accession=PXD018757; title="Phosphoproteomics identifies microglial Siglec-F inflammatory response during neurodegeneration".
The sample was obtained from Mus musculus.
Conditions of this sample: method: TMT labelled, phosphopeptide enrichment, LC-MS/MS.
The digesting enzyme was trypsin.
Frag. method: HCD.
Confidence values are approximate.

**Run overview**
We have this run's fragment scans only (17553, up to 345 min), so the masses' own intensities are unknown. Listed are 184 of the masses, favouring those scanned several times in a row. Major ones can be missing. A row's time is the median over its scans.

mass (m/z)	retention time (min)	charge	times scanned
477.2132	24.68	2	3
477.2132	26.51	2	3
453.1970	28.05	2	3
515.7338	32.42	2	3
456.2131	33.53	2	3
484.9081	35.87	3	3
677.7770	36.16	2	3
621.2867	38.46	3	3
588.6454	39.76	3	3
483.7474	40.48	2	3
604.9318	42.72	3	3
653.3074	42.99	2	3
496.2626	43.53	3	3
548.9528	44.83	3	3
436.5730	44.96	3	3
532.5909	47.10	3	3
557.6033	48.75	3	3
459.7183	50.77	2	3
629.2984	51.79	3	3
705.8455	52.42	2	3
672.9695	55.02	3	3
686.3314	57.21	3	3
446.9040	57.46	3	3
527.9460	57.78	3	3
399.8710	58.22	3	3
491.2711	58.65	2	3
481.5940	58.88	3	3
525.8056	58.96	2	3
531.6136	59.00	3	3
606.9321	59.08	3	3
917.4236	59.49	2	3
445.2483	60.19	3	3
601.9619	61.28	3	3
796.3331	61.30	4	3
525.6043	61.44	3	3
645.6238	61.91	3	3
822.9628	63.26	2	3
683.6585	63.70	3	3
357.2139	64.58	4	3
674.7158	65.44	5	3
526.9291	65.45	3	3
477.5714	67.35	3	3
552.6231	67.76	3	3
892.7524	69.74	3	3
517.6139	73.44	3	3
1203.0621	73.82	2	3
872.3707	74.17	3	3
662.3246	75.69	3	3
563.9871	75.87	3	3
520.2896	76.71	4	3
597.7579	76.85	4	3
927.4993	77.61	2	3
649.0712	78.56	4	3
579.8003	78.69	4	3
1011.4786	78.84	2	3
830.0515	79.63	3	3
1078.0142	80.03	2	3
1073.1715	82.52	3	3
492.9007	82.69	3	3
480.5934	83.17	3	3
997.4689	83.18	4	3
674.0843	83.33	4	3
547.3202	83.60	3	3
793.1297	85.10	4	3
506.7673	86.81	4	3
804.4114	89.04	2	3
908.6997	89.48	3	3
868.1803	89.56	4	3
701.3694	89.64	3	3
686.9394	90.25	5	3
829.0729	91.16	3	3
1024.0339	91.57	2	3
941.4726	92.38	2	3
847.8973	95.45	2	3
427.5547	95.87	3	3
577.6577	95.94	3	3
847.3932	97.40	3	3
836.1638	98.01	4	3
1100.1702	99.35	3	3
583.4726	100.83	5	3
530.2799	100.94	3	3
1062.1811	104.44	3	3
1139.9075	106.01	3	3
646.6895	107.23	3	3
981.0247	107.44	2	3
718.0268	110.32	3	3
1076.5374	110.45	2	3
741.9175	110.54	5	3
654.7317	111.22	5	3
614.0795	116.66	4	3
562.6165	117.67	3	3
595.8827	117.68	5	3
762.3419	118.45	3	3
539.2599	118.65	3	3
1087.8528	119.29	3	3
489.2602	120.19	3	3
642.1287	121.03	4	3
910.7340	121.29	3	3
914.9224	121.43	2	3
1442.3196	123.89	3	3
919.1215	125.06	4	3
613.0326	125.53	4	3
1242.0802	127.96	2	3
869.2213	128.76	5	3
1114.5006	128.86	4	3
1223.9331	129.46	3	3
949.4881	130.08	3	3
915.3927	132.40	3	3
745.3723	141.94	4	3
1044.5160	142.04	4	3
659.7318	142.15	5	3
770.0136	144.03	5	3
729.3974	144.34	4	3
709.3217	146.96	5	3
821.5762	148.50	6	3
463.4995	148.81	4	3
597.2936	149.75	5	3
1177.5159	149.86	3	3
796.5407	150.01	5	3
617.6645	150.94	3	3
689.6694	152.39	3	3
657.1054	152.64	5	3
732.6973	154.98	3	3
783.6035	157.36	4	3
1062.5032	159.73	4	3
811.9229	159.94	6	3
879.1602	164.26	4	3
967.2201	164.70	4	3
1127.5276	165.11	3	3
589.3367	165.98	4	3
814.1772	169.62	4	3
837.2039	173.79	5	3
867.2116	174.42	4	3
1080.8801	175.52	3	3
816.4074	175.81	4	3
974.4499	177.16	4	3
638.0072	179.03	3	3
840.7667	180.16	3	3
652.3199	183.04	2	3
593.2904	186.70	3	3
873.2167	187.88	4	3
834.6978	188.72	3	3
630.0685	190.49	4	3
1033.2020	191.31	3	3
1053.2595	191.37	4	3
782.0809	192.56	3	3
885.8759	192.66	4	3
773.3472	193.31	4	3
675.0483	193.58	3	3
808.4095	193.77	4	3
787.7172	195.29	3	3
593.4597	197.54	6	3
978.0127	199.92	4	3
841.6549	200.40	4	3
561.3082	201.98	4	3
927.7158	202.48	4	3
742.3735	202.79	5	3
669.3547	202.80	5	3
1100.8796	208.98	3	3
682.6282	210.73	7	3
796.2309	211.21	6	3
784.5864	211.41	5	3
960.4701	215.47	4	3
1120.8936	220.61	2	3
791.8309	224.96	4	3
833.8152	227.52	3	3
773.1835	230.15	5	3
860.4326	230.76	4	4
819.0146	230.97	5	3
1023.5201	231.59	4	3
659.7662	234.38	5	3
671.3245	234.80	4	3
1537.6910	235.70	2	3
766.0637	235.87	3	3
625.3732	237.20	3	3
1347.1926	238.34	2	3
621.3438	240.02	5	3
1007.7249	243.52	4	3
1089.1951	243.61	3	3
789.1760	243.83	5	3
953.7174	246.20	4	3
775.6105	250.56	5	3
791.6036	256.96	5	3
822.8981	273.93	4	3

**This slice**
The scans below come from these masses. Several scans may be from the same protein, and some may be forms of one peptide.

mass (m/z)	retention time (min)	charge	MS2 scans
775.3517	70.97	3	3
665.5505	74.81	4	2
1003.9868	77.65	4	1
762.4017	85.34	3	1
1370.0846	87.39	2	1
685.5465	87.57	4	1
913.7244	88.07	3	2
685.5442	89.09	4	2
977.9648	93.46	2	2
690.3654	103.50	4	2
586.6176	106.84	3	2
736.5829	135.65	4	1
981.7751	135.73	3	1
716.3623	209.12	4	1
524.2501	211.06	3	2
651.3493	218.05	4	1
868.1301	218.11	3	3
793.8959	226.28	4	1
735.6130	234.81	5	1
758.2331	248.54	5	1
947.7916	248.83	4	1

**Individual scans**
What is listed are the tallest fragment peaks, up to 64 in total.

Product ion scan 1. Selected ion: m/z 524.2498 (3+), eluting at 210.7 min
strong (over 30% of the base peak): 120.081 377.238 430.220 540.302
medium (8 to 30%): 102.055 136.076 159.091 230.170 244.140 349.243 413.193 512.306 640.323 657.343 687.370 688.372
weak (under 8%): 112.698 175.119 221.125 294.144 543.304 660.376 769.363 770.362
Matched peaks: E immonium 102.055, F immonium 120.081, Y immonium 136.076, W immonium 159.091, y1 175.119, intact tag 230.170, y2-H3PO4 244.140, a1 349.243, b1 377.238, y3-H3PO4 430.220, a2 512.306, b2 540.302, y4-H3PO4 543.304, y5-H3PO4 657.343, b3 687.370
Rank 1: [+229.1629]-FYFENLWS[+79.9663]R (prob. 99%)
Protein: Calcium/calmodulin-dependent protein kinase type II subunit alpha (Camk2a, P11798)

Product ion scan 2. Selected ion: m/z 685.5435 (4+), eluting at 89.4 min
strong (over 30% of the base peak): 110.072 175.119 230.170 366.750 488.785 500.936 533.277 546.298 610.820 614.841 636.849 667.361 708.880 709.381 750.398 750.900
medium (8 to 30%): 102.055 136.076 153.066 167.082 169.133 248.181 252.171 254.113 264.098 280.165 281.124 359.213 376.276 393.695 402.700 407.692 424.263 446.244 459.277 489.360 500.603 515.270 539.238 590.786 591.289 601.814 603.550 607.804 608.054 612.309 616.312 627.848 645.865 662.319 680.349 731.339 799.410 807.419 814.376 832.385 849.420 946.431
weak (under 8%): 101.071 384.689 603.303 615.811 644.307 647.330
Matched peaks: E immonium 102.055, y1 175.119, intact tag 230.170, b1 359.213, y4(2+) 366.750, y5(2+) 424.263, b2 446.244, y6(2+) 488.785, b3-H2O 515.270, b3 533.277, y7(2+) 546.298, y8-H2O(2+) 601.814, y8(2+) 610.820, b4-H2O 644.307, b4 662.319, y9(2+) 667.361, y10-H3PO4(2+) 708.880, y10-H3PO4(2+) 13C 709.381, b5-H3PO4 731.339, b6-H3PO4 832.385, b7-H3PO4 946.431
Rank 1: [+229.1629]-ESSES[+79.9663]TNT[+79.9663]T[+79.9663]IEDEDTK[+229.1629]VR (prob. 70%) or [+229.1629]-ESSEST[+79.9663]NT[+79.9663]T[+79.9663]IEDEDTK[+229.1629]VR (prob. 25%)
Protein: Calcium/calmodulin-dependent protein kinase type II subunit alpha (Camk2a, P11798)

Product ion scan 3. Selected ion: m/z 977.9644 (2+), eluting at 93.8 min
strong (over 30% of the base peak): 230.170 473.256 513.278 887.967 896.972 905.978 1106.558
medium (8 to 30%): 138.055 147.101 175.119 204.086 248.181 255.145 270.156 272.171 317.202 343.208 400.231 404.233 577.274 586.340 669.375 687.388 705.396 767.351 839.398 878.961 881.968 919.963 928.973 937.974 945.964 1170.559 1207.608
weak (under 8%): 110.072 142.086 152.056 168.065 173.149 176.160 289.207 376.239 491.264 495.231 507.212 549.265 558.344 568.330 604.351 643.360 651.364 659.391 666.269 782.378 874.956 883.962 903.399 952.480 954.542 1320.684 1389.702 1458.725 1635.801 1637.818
Matched peaks: y1 175.119, intact tag 230.170, y2-NH3 255.145, y2 272.171, a1 289.207, b1 317.202, y3 343.208, a2 376.239, b2 404.233, b3-H2O 473.256, b3 491.264, y5-CH4SO 513.278, y5 577.274, b4-H2O 586.340, b4 604.351, b5-H3PO4 687.388, b5-H2O 767.351, y8-CH4SO 782.378, y9-CH4SO 839.398, y9 903.399, parent-H3PO4(2+) 928.973, parent-CH4SO(2+) 945.964, y10-CH4SO 952.480, b8-H3PO4 954.542, y12-CH4SO 1106.558, y12 1170.559
Rank 1: [+229.1629]-SSSLT[+79.9663]PGLGGPDSM[+15.9949]APR (prob. 98%)
Protein: Protein shisa-7 (Shisa7, Q8C3Q5)

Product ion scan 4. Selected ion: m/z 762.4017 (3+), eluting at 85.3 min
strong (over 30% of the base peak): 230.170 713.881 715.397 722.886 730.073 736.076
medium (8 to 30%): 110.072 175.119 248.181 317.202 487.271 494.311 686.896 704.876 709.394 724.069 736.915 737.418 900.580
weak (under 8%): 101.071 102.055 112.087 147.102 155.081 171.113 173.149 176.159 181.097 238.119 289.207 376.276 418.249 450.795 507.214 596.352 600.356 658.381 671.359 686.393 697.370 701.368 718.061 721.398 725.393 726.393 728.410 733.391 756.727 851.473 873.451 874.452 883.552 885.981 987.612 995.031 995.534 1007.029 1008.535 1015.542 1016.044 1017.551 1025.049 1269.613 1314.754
Matched peaks: E immonium 102.055, R-NH3 immonium 112.087, y1 175.119, intact tag 230.170, a1 289.207, b1 317.202, b2 418.249, y6(2+) 450.795, b3-H3PO4 487.271, y7(2+) 494.311, b4-H3PO4 600.356, y11(2+) 686.393, y11(2+) 13C 686.896, y12(2+) 736.915, parent-NH3(3+) 756.727, b7-H3PO4 873.451, b7-H3PO4 13C 874.452, y6-NH3 883.552, y6 900.580, y7 987.612, y10 1314.754
Rank 1: [+229.1629]-STS[+79.9663]IDTGPTESPASLK[+229.1629]R (prob. 55%) or [+229.1629]-STSIDT[+79.9663]GPTESPASLK[+229.1629]R (prob. 40%)
Protein: Intersectin-1 (Itsn1, Q9Z0R4)

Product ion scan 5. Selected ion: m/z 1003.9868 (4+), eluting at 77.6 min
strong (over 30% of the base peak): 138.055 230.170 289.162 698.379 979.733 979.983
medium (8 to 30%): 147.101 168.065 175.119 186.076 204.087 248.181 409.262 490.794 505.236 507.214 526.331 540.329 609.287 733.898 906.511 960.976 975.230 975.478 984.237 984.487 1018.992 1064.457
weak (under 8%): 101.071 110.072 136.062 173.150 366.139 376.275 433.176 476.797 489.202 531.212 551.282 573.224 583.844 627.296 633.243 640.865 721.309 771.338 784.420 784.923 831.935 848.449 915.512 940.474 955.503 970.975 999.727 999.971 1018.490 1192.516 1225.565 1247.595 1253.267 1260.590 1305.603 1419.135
Matched peaks: Q immonium 101.071, y1 175.119, intact tag 230.170, y3 289.162, b3(2+) 409.262, b4(2+) 490.794, y5 505.236, b5(2+) 540.329, b6(2+) 583.844, b7(2+) 640.865, b8(2+) 698.379, y7 721.309, b9(2+) 733.898, b10(2+) 784.420, b10(2+) 13C 784.923, y13(2+) 831.935, b11(2+) 848.449, b13-H3PO4(2+) 940.474, y15(2+) 960.976, parent-NH3(4+) 999.727, parent-NH3(4+) 13C 999.971, y16(2+) 1018.490, y16(2+) 13C 1018.992, y10 1064.457, y11 1192.516, y21-H3PO4(2+) 1260.590, y12 1305.603
Rank 1: [+229.1629]-TK[+229.1629]EYVSNDATQS[+79.9663]DDEEK[+229.1629]LQSQQTDTDGGR (prob. 95%)
Protein: WD repeat-containing protein 44 (Wdr44, Q6NVE8)

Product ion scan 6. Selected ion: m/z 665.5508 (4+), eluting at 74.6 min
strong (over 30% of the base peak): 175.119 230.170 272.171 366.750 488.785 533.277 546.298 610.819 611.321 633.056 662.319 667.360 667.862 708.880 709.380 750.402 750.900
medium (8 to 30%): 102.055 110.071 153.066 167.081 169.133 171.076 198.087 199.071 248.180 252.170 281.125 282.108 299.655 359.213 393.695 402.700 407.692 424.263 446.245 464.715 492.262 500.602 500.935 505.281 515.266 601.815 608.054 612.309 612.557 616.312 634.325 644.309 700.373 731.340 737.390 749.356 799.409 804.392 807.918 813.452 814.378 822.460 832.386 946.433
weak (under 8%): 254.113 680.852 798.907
Matched peaks: E immonium 102.055, y1 175.119, intact tag 230.170, b1 359.213, y4(2+) 366.750, y5(2+) 424.263, b2 446.245, y6(2+) 488.785, a3 505.281, b3-H2O 515.266, b3 533.277, y7(2+) 546.298, y8-H2O(2+) 601.815, y8(2+) 610.819, y8(2+) 13C 611.321, a4 634.325, b4-H2O 644.309, b4 662.319, y9(2+) 667.360, y9(2+) 13C 667.862, y10-H3PO4(2+) 708.880, y10-H3PO4(2+) 13C 709.380, b5-H2O 731.340, b5 749.356, b6-H2O 832.386, b7-H2O 946.433
Rank 1: [+229.1629]-ESSESTNT[+79.9663]T[+79.9663]IEDEDTK[+229.1629]VR (prob. 40%) or [+229.1629]-ESSEST[+79.9663]NTT[+79.9663]IEDEDTK[+229.1629]VR (prob. 40%) or [+229.1629]-ESSES[+79.9663]TNTT[+79.9663]IEDEDTK[+229.1629]VR (prob. 10%) or [+229.1629]-ESSEST[+79.9663]NT[+79.9663]TIEDEDTK[+229.1629]VR (prob. 5%)
Protein: Calcium/calmodulin-dependent protein kinase type II subunit alpha (Camk2a, P11798)

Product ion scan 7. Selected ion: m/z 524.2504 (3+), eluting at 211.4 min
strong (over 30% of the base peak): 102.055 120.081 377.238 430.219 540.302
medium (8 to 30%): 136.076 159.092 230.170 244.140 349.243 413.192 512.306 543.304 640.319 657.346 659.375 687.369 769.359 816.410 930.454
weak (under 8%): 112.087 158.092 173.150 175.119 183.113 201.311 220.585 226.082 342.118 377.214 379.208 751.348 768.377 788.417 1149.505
The same precursor as scan 1. The peaks in common include scan 1's b1, b2, b3 and y1.
Matched peaks: E immonium 102.055, R-NH3 immonium 112.087, F immonium 120.081, Y immonium 136.076, y1-NH3 158.092, W immonium 159.092, y1 175.119, intact tag 230.170, y2-H3PO4 244.140, y2 342.118, a1 349.243, b1 377.238, y3-H3PO4 430.219, a2 512.306, b2 540.302, y4-H3PO4 543.304, y5-H3PO4 657.346, a3 659.375, b3 687.369, a4 788.417, b4 816.410, b5 930.454
Rank 1: [+229.1629]-FYFENLWS[+79.9663]R (prob. 99%)
Protein: Calcium/calmodulin-dependent protein kinase type II subunit alpha (Camk2a, P11798)

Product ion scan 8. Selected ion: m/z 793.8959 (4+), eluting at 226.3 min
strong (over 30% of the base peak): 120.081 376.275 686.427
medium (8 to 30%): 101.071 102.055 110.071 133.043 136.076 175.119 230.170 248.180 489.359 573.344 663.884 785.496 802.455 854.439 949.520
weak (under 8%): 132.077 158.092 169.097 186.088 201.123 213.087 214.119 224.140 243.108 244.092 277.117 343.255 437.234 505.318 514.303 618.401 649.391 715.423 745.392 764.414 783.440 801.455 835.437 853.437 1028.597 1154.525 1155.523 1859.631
Matched peaks: Q immonium 101.071, E immonium 102.055, C(cam) immonium 133.043, intact tag 230.170, b1 343.255, y1 376.275, y2 489.359, b3 573.344, y3 649.391, b4 686.427, y4 764.414, b5 785.496
Rank 1: [+229.1629]-ITEIVNQLNALS[+79.9663]SLDEDQDDC[+57.0215]IK[+229.1629] at M+1 (prob. 25%) or [+229.1629]-ITEIVNQLNALSS[+79.9663]LDEDQDDC[+57.0215]IK[+229.1629] at M+1 (prob. 25%) or [+229.1629]-ITEIVNQLN[+0.9840]ALS[+79.9663]SLDEDQDDC[+57.0215]IK[+229.1629] (prob. 20%) or [+229.1629]-ITEIVN[+0.9840]QLNALS[+79.9663]SLDEDQDDC[+57.0215]IK[+229.1629] (prob. 10%)
Protein: EH domain-binding protein 1 (Ehbp1, Q69ZW3)

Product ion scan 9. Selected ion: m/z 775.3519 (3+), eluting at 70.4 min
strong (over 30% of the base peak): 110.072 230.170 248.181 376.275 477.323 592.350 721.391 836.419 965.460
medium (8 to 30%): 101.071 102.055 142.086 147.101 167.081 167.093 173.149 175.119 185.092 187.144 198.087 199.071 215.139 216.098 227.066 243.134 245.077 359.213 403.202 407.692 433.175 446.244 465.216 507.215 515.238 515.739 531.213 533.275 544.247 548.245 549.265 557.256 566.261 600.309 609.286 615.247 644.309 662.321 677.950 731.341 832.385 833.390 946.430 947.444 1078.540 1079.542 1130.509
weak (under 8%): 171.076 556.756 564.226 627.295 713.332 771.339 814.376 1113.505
Matched peaks: E immonium 102.055, internal TI-CO 187.144, internal TN-H2O 198.087, internal TI 215.139, internal TN 216.098, internal ED-H2O 227.066, intact tag 230.170, internal IE 243.134, internal ED 245.077, b1 359.213, y1 376.275, b2 446.244, y2 477.323, b3 533.275, y3 592.350, b4-H2O 644.309, b4 662.321, y4 721.391, b5-H3PO4 731.341, b6-H3PO4 832.385, b6-H3PO4 13C 833.390, y5 836.419, b7-H3PO4 946.430, y6-H2O 947.444, y6 965.460, y7 1078.540, y7 13C 1079.542
Rank 1: [+229.1629]-ESSES[+79.9663]TNTTIEDEDTK[+229.1629] (prob. 75%) or [+229.1629]-ESSEST[+79.9663]NTTIEDEDTK[+229.1629] (prob. 15%)
Protein: Calcium/calmodulin-dependent protein kinase type II subunit alpha (Camk2a, P11798)

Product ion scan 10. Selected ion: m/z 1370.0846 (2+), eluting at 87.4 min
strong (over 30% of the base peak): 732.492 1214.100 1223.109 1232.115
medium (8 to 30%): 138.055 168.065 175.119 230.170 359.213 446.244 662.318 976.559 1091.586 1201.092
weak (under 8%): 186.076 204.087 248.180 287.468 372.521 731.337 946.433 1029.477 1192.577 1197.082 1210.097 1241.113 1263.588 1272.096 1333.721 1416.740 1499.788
Matched peaks: y1 175.119, intact tag 230.170, b1 359.213, b2 446.244, b4 662.318, b5-H3PO4 731.337, y4 732.492, b7-H3PO4 946.433, y6 976.559, y7 1091.586, y9 1333.721, y10-H3PO4 1416.740
Rank 1: [+229.1629]-ESSES[+79.9663]TNT[+79.9663]T[+79.9663]IEDEDTK[+229.1629]VR (prob. 50%) or [+229.1629]-ESSEST[+79.9663]NT[+79.9663]T[+79.9663]IEDEDTK[+229.1629]VR (prob. 25%) or [+229.1629]-ESSES[+79.9663]T[+79.9663]NTT[+79.9663]IEDEDTK[+229.1629]VR (prob. 10%) or [+229.1629]-ESSES[+79.9663]T[+79.9663]NT[+79.9663]TIEDEDTK[+229.1629]VR (prob. 5%)
Protein: Calcium/calmodulin-dependent protein kinase type II subunit alpha (Camk2a, P11798)

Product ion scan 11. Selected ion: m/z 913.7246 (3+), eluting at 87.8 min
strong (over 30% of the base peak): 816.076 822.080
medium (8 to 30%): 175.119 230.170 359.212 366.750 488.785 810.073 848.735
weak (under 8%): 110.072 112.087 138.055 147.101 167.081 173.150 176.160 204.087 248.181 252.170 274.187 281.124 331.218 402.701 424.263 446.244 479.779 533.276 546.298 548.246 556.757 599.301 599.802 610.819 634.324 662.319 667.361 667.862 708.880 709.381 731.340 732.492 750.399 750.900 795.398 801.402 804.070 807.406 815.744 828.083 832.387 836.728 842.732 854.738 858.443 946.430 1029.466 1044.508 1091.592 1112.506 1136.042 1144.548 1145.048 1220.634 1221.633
Matched peaks: R-NH3 immonium 112.087, y1 175.119, intact tag 230.170, y2 274.187, a1 331.218, b1 359.212, y4(2+) 366.750, y5(2+) 424.263, b2 446.244, y6-H2O(2+) 479.779, y6(2+) 488.785, b3 533.276, y7(2+) 546.298, y8(2+) 610.819, a4 634.324, b4 662.319, y9(2+) 667.361, y9(2+) 13C 667.862, y10-H3PO4(2+) 708.880, y10-H3PO4(2+) 13C 709.381, b5-H3PO4 731.340, y4 732.492, b6-H3PO4 832.387, b7-H3PO4 946.430, y7 1091.592, y8 1220.634, y8 13C 1221.633
Rank 1: [+229.1629]-ESSES[+79.9663]TNT[+79.9663]T[+79.9663]IEDEDTK[+229.1629]VR (prob. 80%) or [+229.1629]-ESSEST[+79.9663]NT[+79.9663]T[+79.9663]IEDEDTK[+229.1629]VR (prob. 15%)
Protein: Calcium/calmodulin-dependent protein kinase type II subunit alpha (Camk2a, P11798)

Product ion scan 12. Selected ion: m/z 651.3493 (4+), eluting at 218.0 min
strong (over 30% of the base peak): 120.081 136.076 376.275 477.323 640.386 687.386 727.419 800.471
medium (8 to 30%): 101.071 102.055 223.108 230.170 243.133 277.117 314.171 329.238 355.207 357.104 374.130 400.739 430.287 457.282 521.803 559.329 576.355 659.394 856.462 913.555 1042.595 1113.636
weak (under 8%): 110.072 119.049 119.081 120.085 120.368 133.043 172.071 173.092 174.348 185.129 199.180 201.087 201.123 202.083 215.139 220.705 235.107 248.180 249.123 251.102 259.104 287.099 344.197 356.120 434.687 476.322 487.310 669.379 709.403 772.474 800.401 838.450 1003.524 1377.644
Matched peaks: Q immonium 101.071, E immonium 102.055, F immonium 120.081, Y immonium 136.076, internal NG 172.071, internal EA-CO 173.092, internal AI 185.129, internal EA 201.087, internal IS 201.123, internal SN 202.083, internal IE-CO 215.139, internal SY-CO 223.108, intact tag 230.170, internal IE 243.133, internal FE-CO 249.123, internal SY 251.102, internal SNG 259.104, internal FE 277.117, internal NGD 287.099, internal IEA 314.171, b1 329.238, y4-H2O(2+) 355.207, internal SNGD 374.130, y1 376.275, b2 430.287, y2 477.323, b3 559.329, y3 640.386, a4 659.394, b4-H2O 669.379, b4 687.386, y4-H2O 709.403, y4 727.419, a5 772.474, b5 800.471, y5-H2O 838.450, y5 856.462, b6 913.555, y6 1003.524, b7 1042.595, b8 1113.636
Rank 1: [+229.1629]-VTEQLIEAISNGDFESYTK[+229.1629] (prob. 99%)
Protein: Calcium/calmodulin-dependent protein kinase type II subunit alpha (Camk2a, P11798)

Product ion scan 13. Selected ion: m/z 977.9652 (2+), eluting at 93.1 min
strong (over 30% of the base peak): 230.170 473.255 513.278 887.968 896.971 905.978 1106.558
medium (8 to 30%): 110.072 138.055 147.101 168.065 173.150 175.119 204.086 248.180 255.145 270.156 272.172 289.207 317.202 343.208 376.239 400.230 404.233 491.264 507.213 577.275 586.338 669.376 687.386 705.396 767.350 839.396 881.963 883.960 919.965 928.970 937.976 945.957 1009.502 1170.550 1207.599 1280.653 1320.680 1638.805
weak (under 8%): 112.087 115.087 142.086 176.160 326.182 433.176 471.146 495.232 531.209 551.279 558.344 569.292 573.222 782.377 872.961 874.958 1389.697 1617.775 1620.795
The same precursor as scan 3. Recurring here: that scan's b1, b2, b3, y1, y2, y3, y5 and y12.
Matched peaks: R-NH3 immonium 112.087, y1 175.119, intact tag 230.170, y2-NH3 255.145, y2 272.172, a1 289.207, b1 317.202, y3-NH3 326.182, y3 343.208, a2 376.239, b2 404.233, b3-H2O 473.255, b3 491.264, y5-CH4SO 513.278, y5 577.275, b4-H2O 586.338, b5-H3PO4 687.386, b5-H2O 767.350, y8-CH4SO 782.377, y9-CH4SO 839.396, parent-H3PO4(2+) 928.970, parent-CH4SO(2+) 945.957, y11-CH4SO 1009.502, y12-CH4SO 1106.558, y12 1170.550, b12-H3PO4 1280.653
Rank 1: [+229.1629]-SSSLT[+79.9663]PGLGGPDSM[+15.9949]APR (prob. 65%) or [+229.1629]-SSS[+79.9663]LTPGLGGPDSM[+15.9949]APR (prob. 35%)
Protein: Protein shisa-7 (Shisa7, Q8C3Q5)

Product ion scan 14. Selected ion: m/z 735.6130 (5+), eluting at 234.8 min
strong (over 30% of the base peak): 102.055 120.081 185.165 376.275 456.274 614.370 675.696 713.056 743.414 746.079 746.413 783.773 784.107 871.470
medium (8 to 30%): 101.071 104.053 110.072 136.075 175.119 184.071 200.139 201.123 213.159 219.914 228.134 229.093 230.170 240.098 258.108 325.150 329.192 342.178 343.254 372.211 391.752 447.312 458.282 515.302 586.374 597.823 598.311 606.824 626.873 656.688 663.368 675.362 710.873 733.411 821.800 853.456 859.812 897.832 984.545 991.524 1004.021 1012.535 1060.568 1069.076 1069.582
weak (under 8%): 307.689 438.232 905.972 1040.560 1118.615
Matched peaks: Q immonium 101.071, E immonium 102.055, M immonium 104.053, y1 175.119, internal LV-CO 185.165, internal LN-CO 200.139, internal LV 213.159, internal LN 228.134, internal NN 229.093, intact tag 230.170, internal EQ-H2O 240.098, internal EQ 258.108, y3 329.192, internal LNN 342.178, b1 343.254, y7(2+) 391.752, y8(2+) 456.274, b2 458.282, b3 515.302, a4 586.374, b4 614.370, y11(2+) 626.873, y18(3+) 675.362, y18(3+) 13C 675.696, y19(3+) 713.056, b5 743.414, y20(3+) 746.079, y20(3+) 13C 746.413, y21(3+) 783.773, y21(3+) 13C 784.107, b6-H2O 853.456, b6 871.470, y18-NH3(2+) 1004.021, y18(2+) 1012.535, y19-NH3(2+) 1060.568, y19(2+) 1069.076, y19(2+) 13C 1069.582, y20(2+) 1118.615
Rank 1: [+229.1629]-IDGVEQLNNILVIGMTNRPDLIDEALLRPGR (prob. 99%)
Protein: Vesicle-fusing ATPase (Nsf, P46460)

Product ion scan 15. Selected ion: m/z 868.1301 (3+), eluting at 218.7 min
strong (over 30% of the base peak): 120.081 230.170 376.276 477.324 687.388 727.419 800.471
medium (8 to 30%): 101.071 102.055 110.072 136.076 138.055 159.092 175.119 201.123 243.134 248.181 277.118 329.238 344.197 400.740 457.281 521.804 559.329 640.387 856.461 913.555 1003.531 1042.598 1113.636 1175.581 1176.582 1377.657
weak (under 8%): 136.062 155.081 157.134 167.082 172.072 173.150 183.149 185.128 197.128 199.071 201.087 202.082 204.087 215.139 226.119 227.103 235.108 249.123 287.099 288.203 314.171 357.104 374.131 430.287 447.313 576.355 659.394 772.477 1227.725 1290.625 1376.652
Same neutral mass as scan 12, at another charge. Shared peaks include scan 12's b7, b8, y1, y2, y3, y4, y5 and y6.
Matched peaks: Q immonium 101.071, E immonium 102.055, F immonium 120.081, Y immonium 136.076, internal AI-CO 157.134, internal NG 172.072, internal AI 185.128, internal EA 201.087, internal IS 201.123, internal SN 202.082, internal IE-CO 215.139, intact tag 230.170, internal IE 243.134, internal FE-CO 249.123, internal FE 277.118, internal NGD 287.099, internal IEA 314.171, b1 329.238, internal SNGD 374.131, y1 376.276, b2 430.287, y2 477.324, b3 559.329, y3 640.387, a4 659.394, b4 687.388, y4 727.419, a5 772.477, b5 800.471, y5 856.461, b6 913.555, y6 1003.531, b7 1042.598, b8 1113.636, y8 1175.581, y8 13C 1176.582, y10 1376.652, y10 13C 1377.657
Rank 1: [+229.1629]-VTEQLIEAISNGDFESYTK[+229.1629] (prob. 99%)
Protein: Calcium/calmodulin-dependent protein kinase type II subunit alpha (Camk2a, P11798)

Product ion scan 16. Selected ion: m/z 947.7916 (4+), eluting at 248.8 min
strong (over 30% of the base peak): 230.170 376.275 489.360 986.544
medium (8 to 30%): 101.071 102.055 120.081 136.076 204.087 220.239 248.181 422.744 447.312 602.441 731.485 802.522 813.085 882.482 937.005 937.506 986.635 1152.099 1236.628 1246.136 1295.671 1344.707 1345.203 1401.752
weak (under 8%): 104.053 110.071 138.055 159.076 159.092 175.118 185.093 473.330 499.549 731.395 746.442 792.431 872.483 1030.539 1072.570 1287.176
Matched peaks: Q immonium 101.071, E immonium 102.055, internal GT 159.076, intact tag 230.170, y1 376.275, y2 489.360, y3 602.441, b4 731.395, y4 731.485, y5 802.522, b11(2+) 872.483, b12(2+) 937.005, b12(2+) 13C 937.506, b13(2+) 986.544, y7 986.635, b7 1030.539, b15(2+) 1072.570, b19-H2O(2+) 1236.628, b21(2+) 1344.707, b21(2+) 13C 1345.203
Rank 1: [+229.1629]-VLC[+57.0215]ELADLQDK[+229.1629]EVGDGTTSVVIIAAELLK[+229.1629] at M+1 (prob. 20%) or [+229.1629]-VLC[+57.0215]ELADLQ[+0.9840]DK[+229.1629]EVGDGTTSVVIIAAELLK[+229.1629] (prob. 5%)
Protein: T-complex protein 1 subunit alpha (Tcp1, P11983), if the peptide is right

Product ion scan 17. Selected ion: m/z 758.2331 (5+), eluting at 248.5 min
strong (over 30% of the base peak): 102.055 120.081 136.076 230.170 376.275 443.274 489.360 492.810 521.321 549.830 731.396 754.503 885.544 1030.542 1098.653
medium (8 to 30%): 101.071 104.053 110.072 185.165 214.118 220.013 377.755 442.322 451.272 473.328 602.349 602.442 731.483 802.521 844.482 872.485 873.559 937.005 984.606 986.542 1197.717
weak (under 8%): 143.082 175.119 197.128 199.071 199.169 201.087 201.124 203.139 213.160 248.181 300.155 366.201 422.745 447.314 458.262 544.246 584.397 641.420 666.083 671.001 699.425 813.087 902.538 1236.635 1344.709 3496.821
Matched peaks: Q immonium 101.071, E immonium 102.055, intact tag 230.170, internal LAD 300.155, y1 376.275, b2 442.322, y2 489.360, b3 602.349, y3 602.442, b4 731.396, y4 731.483, y5 802.521, b5 844.482, b11(2+) 872.485, y6 873.559, b12(2+) 937.005, b13(2+) 986.542, b7 1030.542, b19-H2O(2+) 1236.635, b21(2+) 1344.709
Rank 1: [+229.1629]-VLC[+57.0215]ELADLQDK[+229.1629]EVGDGTTSVVIIAAELLK[+229.1629] (prob. 99%)
Protein: T-complex protein 1 subunit alpha (Tcp1, P11983)

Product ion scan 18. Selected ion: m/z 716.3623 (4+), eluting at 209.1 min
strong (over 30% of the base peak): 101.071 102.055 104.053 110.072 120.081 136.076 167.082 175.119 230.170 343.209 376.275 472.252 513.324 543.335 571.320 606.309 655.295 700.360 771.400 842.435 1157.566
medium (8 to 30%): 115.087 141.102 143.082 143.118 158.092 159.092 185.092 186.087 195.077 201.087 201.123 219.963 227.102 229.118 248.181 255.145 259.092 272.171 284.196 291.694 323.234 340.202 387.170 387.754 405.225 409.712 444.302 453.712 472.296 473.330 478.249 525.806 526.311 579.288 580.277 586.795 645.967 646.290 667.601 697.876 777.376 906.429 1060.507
Matched peaks: Q immonium 101.071, E immonium 102.055, M immonium 104.053, y1-NH3 158.092, y1 175.119, intact tag 230.170, y2-NH3 255.145, y2 272.171, internal GLL 284.196, y3 343.209, internal PSMA 387.170, b2 444.302, y4 472.252, b3-H3PO4 513.324, y5 571.320, y11(2+) 579.288, y6 700.360, y7 771.400, b5-H2O 777.376, y8 842.435, y10 1060.507, y11 1157.566
Rank 1: [+229.1629]-TLS[+79.9663]PSEEAQGLLGLPSMAAEVEAPR (prob. 98%)
Protein: 3',5'-cyclic-AMP phosphodiesterase 4A (Pde4a, O89084)

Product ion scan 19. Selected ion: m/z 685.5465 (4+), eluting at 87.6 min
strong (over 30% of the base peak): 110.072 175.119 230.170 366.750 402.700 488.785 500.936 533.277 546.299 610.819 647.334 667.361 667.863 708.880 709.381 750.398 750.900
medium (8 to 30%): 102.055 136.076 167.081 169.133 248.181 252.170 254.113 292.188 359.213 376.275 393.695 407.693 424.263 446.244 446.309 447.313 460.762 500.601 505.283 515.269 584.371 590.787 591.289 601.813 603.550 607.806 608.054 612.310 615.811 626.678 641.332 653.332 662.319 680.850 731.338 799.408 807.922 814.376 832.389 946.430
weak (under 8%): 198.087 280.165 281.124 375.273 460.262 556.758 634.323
Matched peaks: E immonium 102.055, y1 175.119, intact tag 230.170, b1 359.213, y4(2+) 366.750, y5(2+) 424.263, b2 446.244, y6(2+) 488.785, a3 505.283, b3-H2O 515.269, b3 533.277, y7(2+) 546.299, y8-H2O(2+) 601.813, y8(2+) 610.819, a4 634.323, b4 662.319, y9(2+) 667.361, y9(2+) 13C 667.863, y10-H3PO4(2+) 708.880, y10-H3PO4(2+) 13C 709.381, b5-H3PO4 731.338, b6-H3PO4 832.389, b7-H3PO4 946.430
Rank 1: [+229.1629]-ESSES[+79.9663]TNT[+79.9663]T[+79.9663]IEDEDTK[+229.1629]VR (prob. 70%) or [+229.1629]-ESSEST[+79.9663]NT[+79.9663]T[+79.9663]IEDEDTK[+229.1629]VR (prob. 25%)
Protein: Calcium/calmodulin-dependent protein kinase type II subunit alpha (Camk2a, P11798)

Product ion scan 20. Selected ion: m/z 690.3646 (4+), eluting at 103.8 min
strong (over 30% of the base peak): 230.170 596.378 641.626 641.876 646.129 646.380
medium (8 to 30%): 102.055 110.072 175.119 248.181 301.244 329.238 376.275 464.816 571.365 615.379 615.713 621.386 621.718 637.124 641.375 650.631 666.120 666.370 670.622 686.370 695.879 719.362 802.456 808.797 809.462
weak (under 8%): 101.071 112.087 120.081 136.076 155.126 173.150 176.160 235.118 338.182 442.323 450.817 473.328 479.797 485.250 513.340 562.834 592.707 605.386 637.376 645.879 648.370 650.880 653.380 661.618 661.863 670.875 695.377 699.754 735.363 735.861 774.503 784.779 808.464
Matched peaks: E immonium 102.055, H immonium 110.072, R-NH3 immonium 112.087, F immonium 120.081, Y immonium 136.076, y1 175.119, intact tag 230.170, a1 301.244, b1 329.238, y2 338.182, b2 442.323, b4(2+) 464.816, y3 485.250, b5(2+) 513.340, b3 571.365, b7-H3PO4(2+) 596.378, y9-H3PO4(2+) 686.370, y5 719.362, y9(2+) 735.363, y9(2+) 13C 735.861
Rank 1: [+229.1629]-VLEK[+229.1629]PPS[+79.9663]PK[+229.1629]ES[+79.9663]PHFYR (prob. 99%)
Protein: Junctophilin-1 (Jph1, Q9ET80)

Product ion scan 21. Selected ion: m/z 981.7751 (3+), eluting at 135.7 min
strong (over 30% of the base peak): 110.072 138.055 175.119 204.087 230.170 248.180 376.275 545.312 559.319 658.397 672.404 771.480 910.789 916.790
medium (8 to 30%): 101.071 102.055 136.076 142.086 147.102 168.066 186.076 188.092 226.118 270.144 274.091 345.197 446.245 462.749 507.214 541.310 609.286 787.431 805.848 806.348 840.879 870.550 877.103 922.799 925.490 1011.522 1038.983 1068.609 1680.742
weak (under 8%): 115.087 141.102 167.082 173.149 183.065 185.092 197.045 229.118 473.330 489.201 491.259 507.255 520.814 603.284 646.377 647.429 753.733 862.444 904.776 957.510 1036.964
Matched peaks: E immonium 102.055, H immonium 110.072, y1 175.119, intact tag 230.170, b1 345.197, b2 446.245, y8(2+) 462.749, y5-H2O 541.310, b3 545.312, y5 559.319, b4 658.397, y6 672.404, b5 771.480, y7 787.431, b6 870.550, y9 1011.522, b8-H3PO4 1068.609
Rank 1: [+229.1629]-DTVIIVS[+79.9663]EPS[+79.9663]EDEESHDLPSVTR (prob. 95%)
Protein: SWI/SNF-related matrix-associated actin-dependent regulator of chromatin subfamily A containing DEAD/H box 1 (Smarcad1, Q04692)

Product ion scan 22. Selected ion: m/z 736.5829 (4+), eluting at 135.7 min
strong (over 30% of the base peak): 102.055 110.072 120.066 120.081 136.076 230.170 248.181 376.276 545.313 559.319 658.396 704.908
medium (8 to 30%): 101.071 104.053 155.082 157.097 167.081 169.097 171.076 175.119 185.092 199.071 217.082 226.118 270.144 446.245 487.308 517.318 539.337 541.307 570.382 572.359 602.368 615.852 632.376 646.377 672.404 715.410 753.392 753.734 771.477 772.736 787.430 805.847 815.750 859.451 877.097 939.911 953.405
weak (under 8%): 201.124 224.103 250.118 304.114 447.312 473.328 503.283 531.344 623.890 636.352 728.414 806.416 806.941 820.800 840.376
The same neutral mass as scan 21, in a different charge state and at about the same time. A modification may sit on another residue here, which would move the fragments between the two sites. Shared peaks include that scan's b2, b3, b4, b5, y1, y5, y6 and y7.
Matched peaks: E immonium 102.055, H immonium 110.072, y1 175.119, intact tag 230.170, b2 446.245, a3 517.318, y5-H2O 541.307, b3 545.313, y5 559.319, b4 658.396, y6 672.404, b5 771.477, y7 787.430, y15-H3PO4(2+) 840.376
Rank 1: [+229.1629]-DTVIIVS[+79.9663]EPSEDEES[+79.9663]HDLPSVTR (prob. 55%) or [+229.1629]-DTVIIVS[+79.9663]EPS[+79.9663]EDEESHDLPSVTR (prob. 25%) or [+229.1629]-DTVIIVSEPS[+79.9663]EDEES[+79.9663]HDLPSVTR (prob. 10%)
Protein: SWI/SNF-related matrix-associated actin-dependent regulator of chromatin subfamily A containing DEAD/H box 1 (Smarcad1, Q04692)

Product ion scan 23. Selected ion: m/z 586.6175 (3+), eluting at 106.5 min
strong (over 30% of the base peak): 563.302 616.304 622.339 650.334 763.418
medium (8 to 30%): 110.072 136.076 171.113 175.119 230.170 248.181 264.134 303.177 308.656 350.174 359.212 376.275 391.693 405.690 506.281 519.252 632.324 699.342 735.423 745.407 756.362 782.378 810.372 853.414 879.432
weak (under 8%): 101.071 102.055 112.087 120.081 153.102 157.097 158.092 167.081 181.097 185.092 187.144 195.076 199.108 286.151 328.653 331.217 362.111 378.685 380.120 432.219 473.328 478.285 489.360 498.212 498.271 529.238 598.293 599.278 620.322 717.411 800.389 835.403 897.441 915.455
Matched peaks: Q immonium 101.071, E immonium 102.055, R-NH3 immonium 112.087, F immonium 120.081, internal PS-CO 157.097, y1-NH3 158.092, internal PS-H2O 167.081, internal PT-CO 171.113, y1 175.119, internal PT-H2O 181.097, internal PS 185.092, internal PT 199.108, intact tag 230.170, y2-NH3 286.151, y2 303.177, y5(2+) 308.656, a1 331.217, y6-H3PO4(2+) 350.174, b1 359.212, internal PTT[+79.9663]-H2O 362.111, internal PTT[+79.9663] 380.120, y3 432.219, a2 478.285, y8(2+) 498.212, b2 506.281, y4 519.252, b3 563.302, y5-H2O 598.293, y5-NH3 599.278, y5 616.304, a4 622.339, b4-H2O 632.324, b4 650.334, y6-H3PO4 699.342, a5 735.423, b5-H2O 745.407, b5 763.418, y7-H3PO4 800.389, y8-H3PO4 897.441
Rank 1: [+229.1629]-EFGSLPTT[+79.9663]PSEQR (prob. 98%)
Protein: Syntaxin-7 (Stx7, O70439)

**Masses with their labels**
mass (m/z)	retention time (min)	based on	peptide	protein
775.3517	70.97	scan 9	[+229.1629]-ESSES[+79.9663]TNTTIEDEDTK[+229.1629] (site uncertain)	Camk2a
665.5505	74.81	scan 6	[+229.1629]-ESSESTNT[+79.9663]T[+79.9663]IEDEDTK[+229.1629]VR (site uncertain)	Camk2a
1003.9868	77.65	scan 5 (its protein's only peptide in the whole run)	[+229.1629]-TK[+229.1629]EYVSNDATQS[+79.9663]DDEEK[+229.1629]LQSQQTDTDGGR	Wdr44 (rests on one peptide)
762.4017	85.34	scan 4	[+229.1629]-STS[+79.9663]IDTGPTESPASLK[+229.1629]R (site uncertain)	Itsn1
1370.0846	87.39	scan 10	[+229.1629]-ESSES[+79.9663]TNT[+79.9663]T[+79.9663]IEDEDTK[+229.1629]VR (site uncertain)	Camk2a
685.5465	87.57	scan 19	[+229.1629]-ESSES[+79.9663]TNT[+79.9663]T[+79.9663]IEDEDTK[+229.1629]VR (site uncertain)	Camk2a
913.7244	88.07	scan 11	[+229.1629]-ESSES[+79.9663]TNT[+79.9663]T[+79.9663]IEDEDTK[+229.1629]VR (site uncertain)	Camk2a
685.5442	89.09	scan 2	[+229.1629]-ESSES[+79.9663]TNT[+79.9663]T[+79.9663]IEDEDTK[+229.1629]VR (site uncertain)	Camk2a
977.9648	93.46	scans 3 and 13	[+229.1629]-SSSLT[+79.9663]PGLGGPDSM[+15.9949]APR	Shisa7
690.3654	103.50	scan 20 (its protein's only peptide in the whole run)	[+229.1629]-VLEK[+229.1629]PPS[+79.9663]PK[+229.1629]ES[+79.9663]PHFYR	Jph1 (rests on one peptide)
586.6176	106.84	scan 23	[+229.1629]-EFGSLPTT[+79.9663]PSEQR	Stx7
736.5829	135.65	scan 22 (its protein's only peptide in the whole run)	[+229.1629]-DTVIIVS[+79.9663]EPSEDEES[+79.9663]HDLPSVTR (site uncertain)	Smarcad1 (rests on one peptide)
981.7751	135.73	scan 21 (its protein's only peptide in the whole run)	[+229.1629]-DTVIIVS[+79.9663]EPS[+79.9663]EDEESHDLPSVTR	Smarcad1 (rests on one peptide)
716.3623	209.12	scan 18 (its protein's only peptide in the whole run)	[+229.1629]-TLS[+79.9663]PSEEAQGLLGLPSMAAEVEAPR	Pde4a (rests on one peptide)
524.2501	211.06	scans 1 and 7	[+229.1629]-FYFENLWS[+79.9663]R	Camk2a
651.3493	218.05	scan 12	[+229.1629]-VTEQLIEAISNGDFESYTK[+229.1629]	Camk2a
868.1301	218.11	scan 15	[+229.1629]-VTEQLIEAISNGDFESYTK[+229.1629]	Camk2a
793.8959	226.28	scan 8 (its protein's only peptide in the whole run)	[+229.1629]-ITEIVNQLNALS[+79.9663]SLDEDQDDC[+57.0215]IK[+229.1629] at M+1 (modification uncertain)	Ehbp1 (rests on one peptide)
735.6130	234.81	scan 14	[+229.1629]-IDGVEQLNNILVIGMTNRPDLIDEALLRPGR	Nsf
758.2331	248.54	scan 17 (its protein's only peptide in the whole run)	[+229.1629]-VLC[+57.0215]ELADLQDK[+229.1629]EVGDGTTSVVIIAAELLK[+229.1629]	Tcp1 (rests on one peptide)
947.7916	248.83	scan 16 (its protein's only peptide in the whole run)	[+229.1629]-VLC[+57.0215]ELADLQDK[+229.1629]EVGDGTTSVVIIAAELLK[+229.1629] at M+1 (only a guess)	Tcp1, if the peptide is right (rests on one peptide)

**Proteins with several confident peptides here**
- Scans 1, 2, 6, 7, 9, 10, 11, 12, 15 and 19: 4 peptides of Calcium/calmodulin-dependent protein kinase type II subunit alpha (Camk2a, P11798). These scans cover residues 329-346, 353-371 and 397-405 of its 478 residues.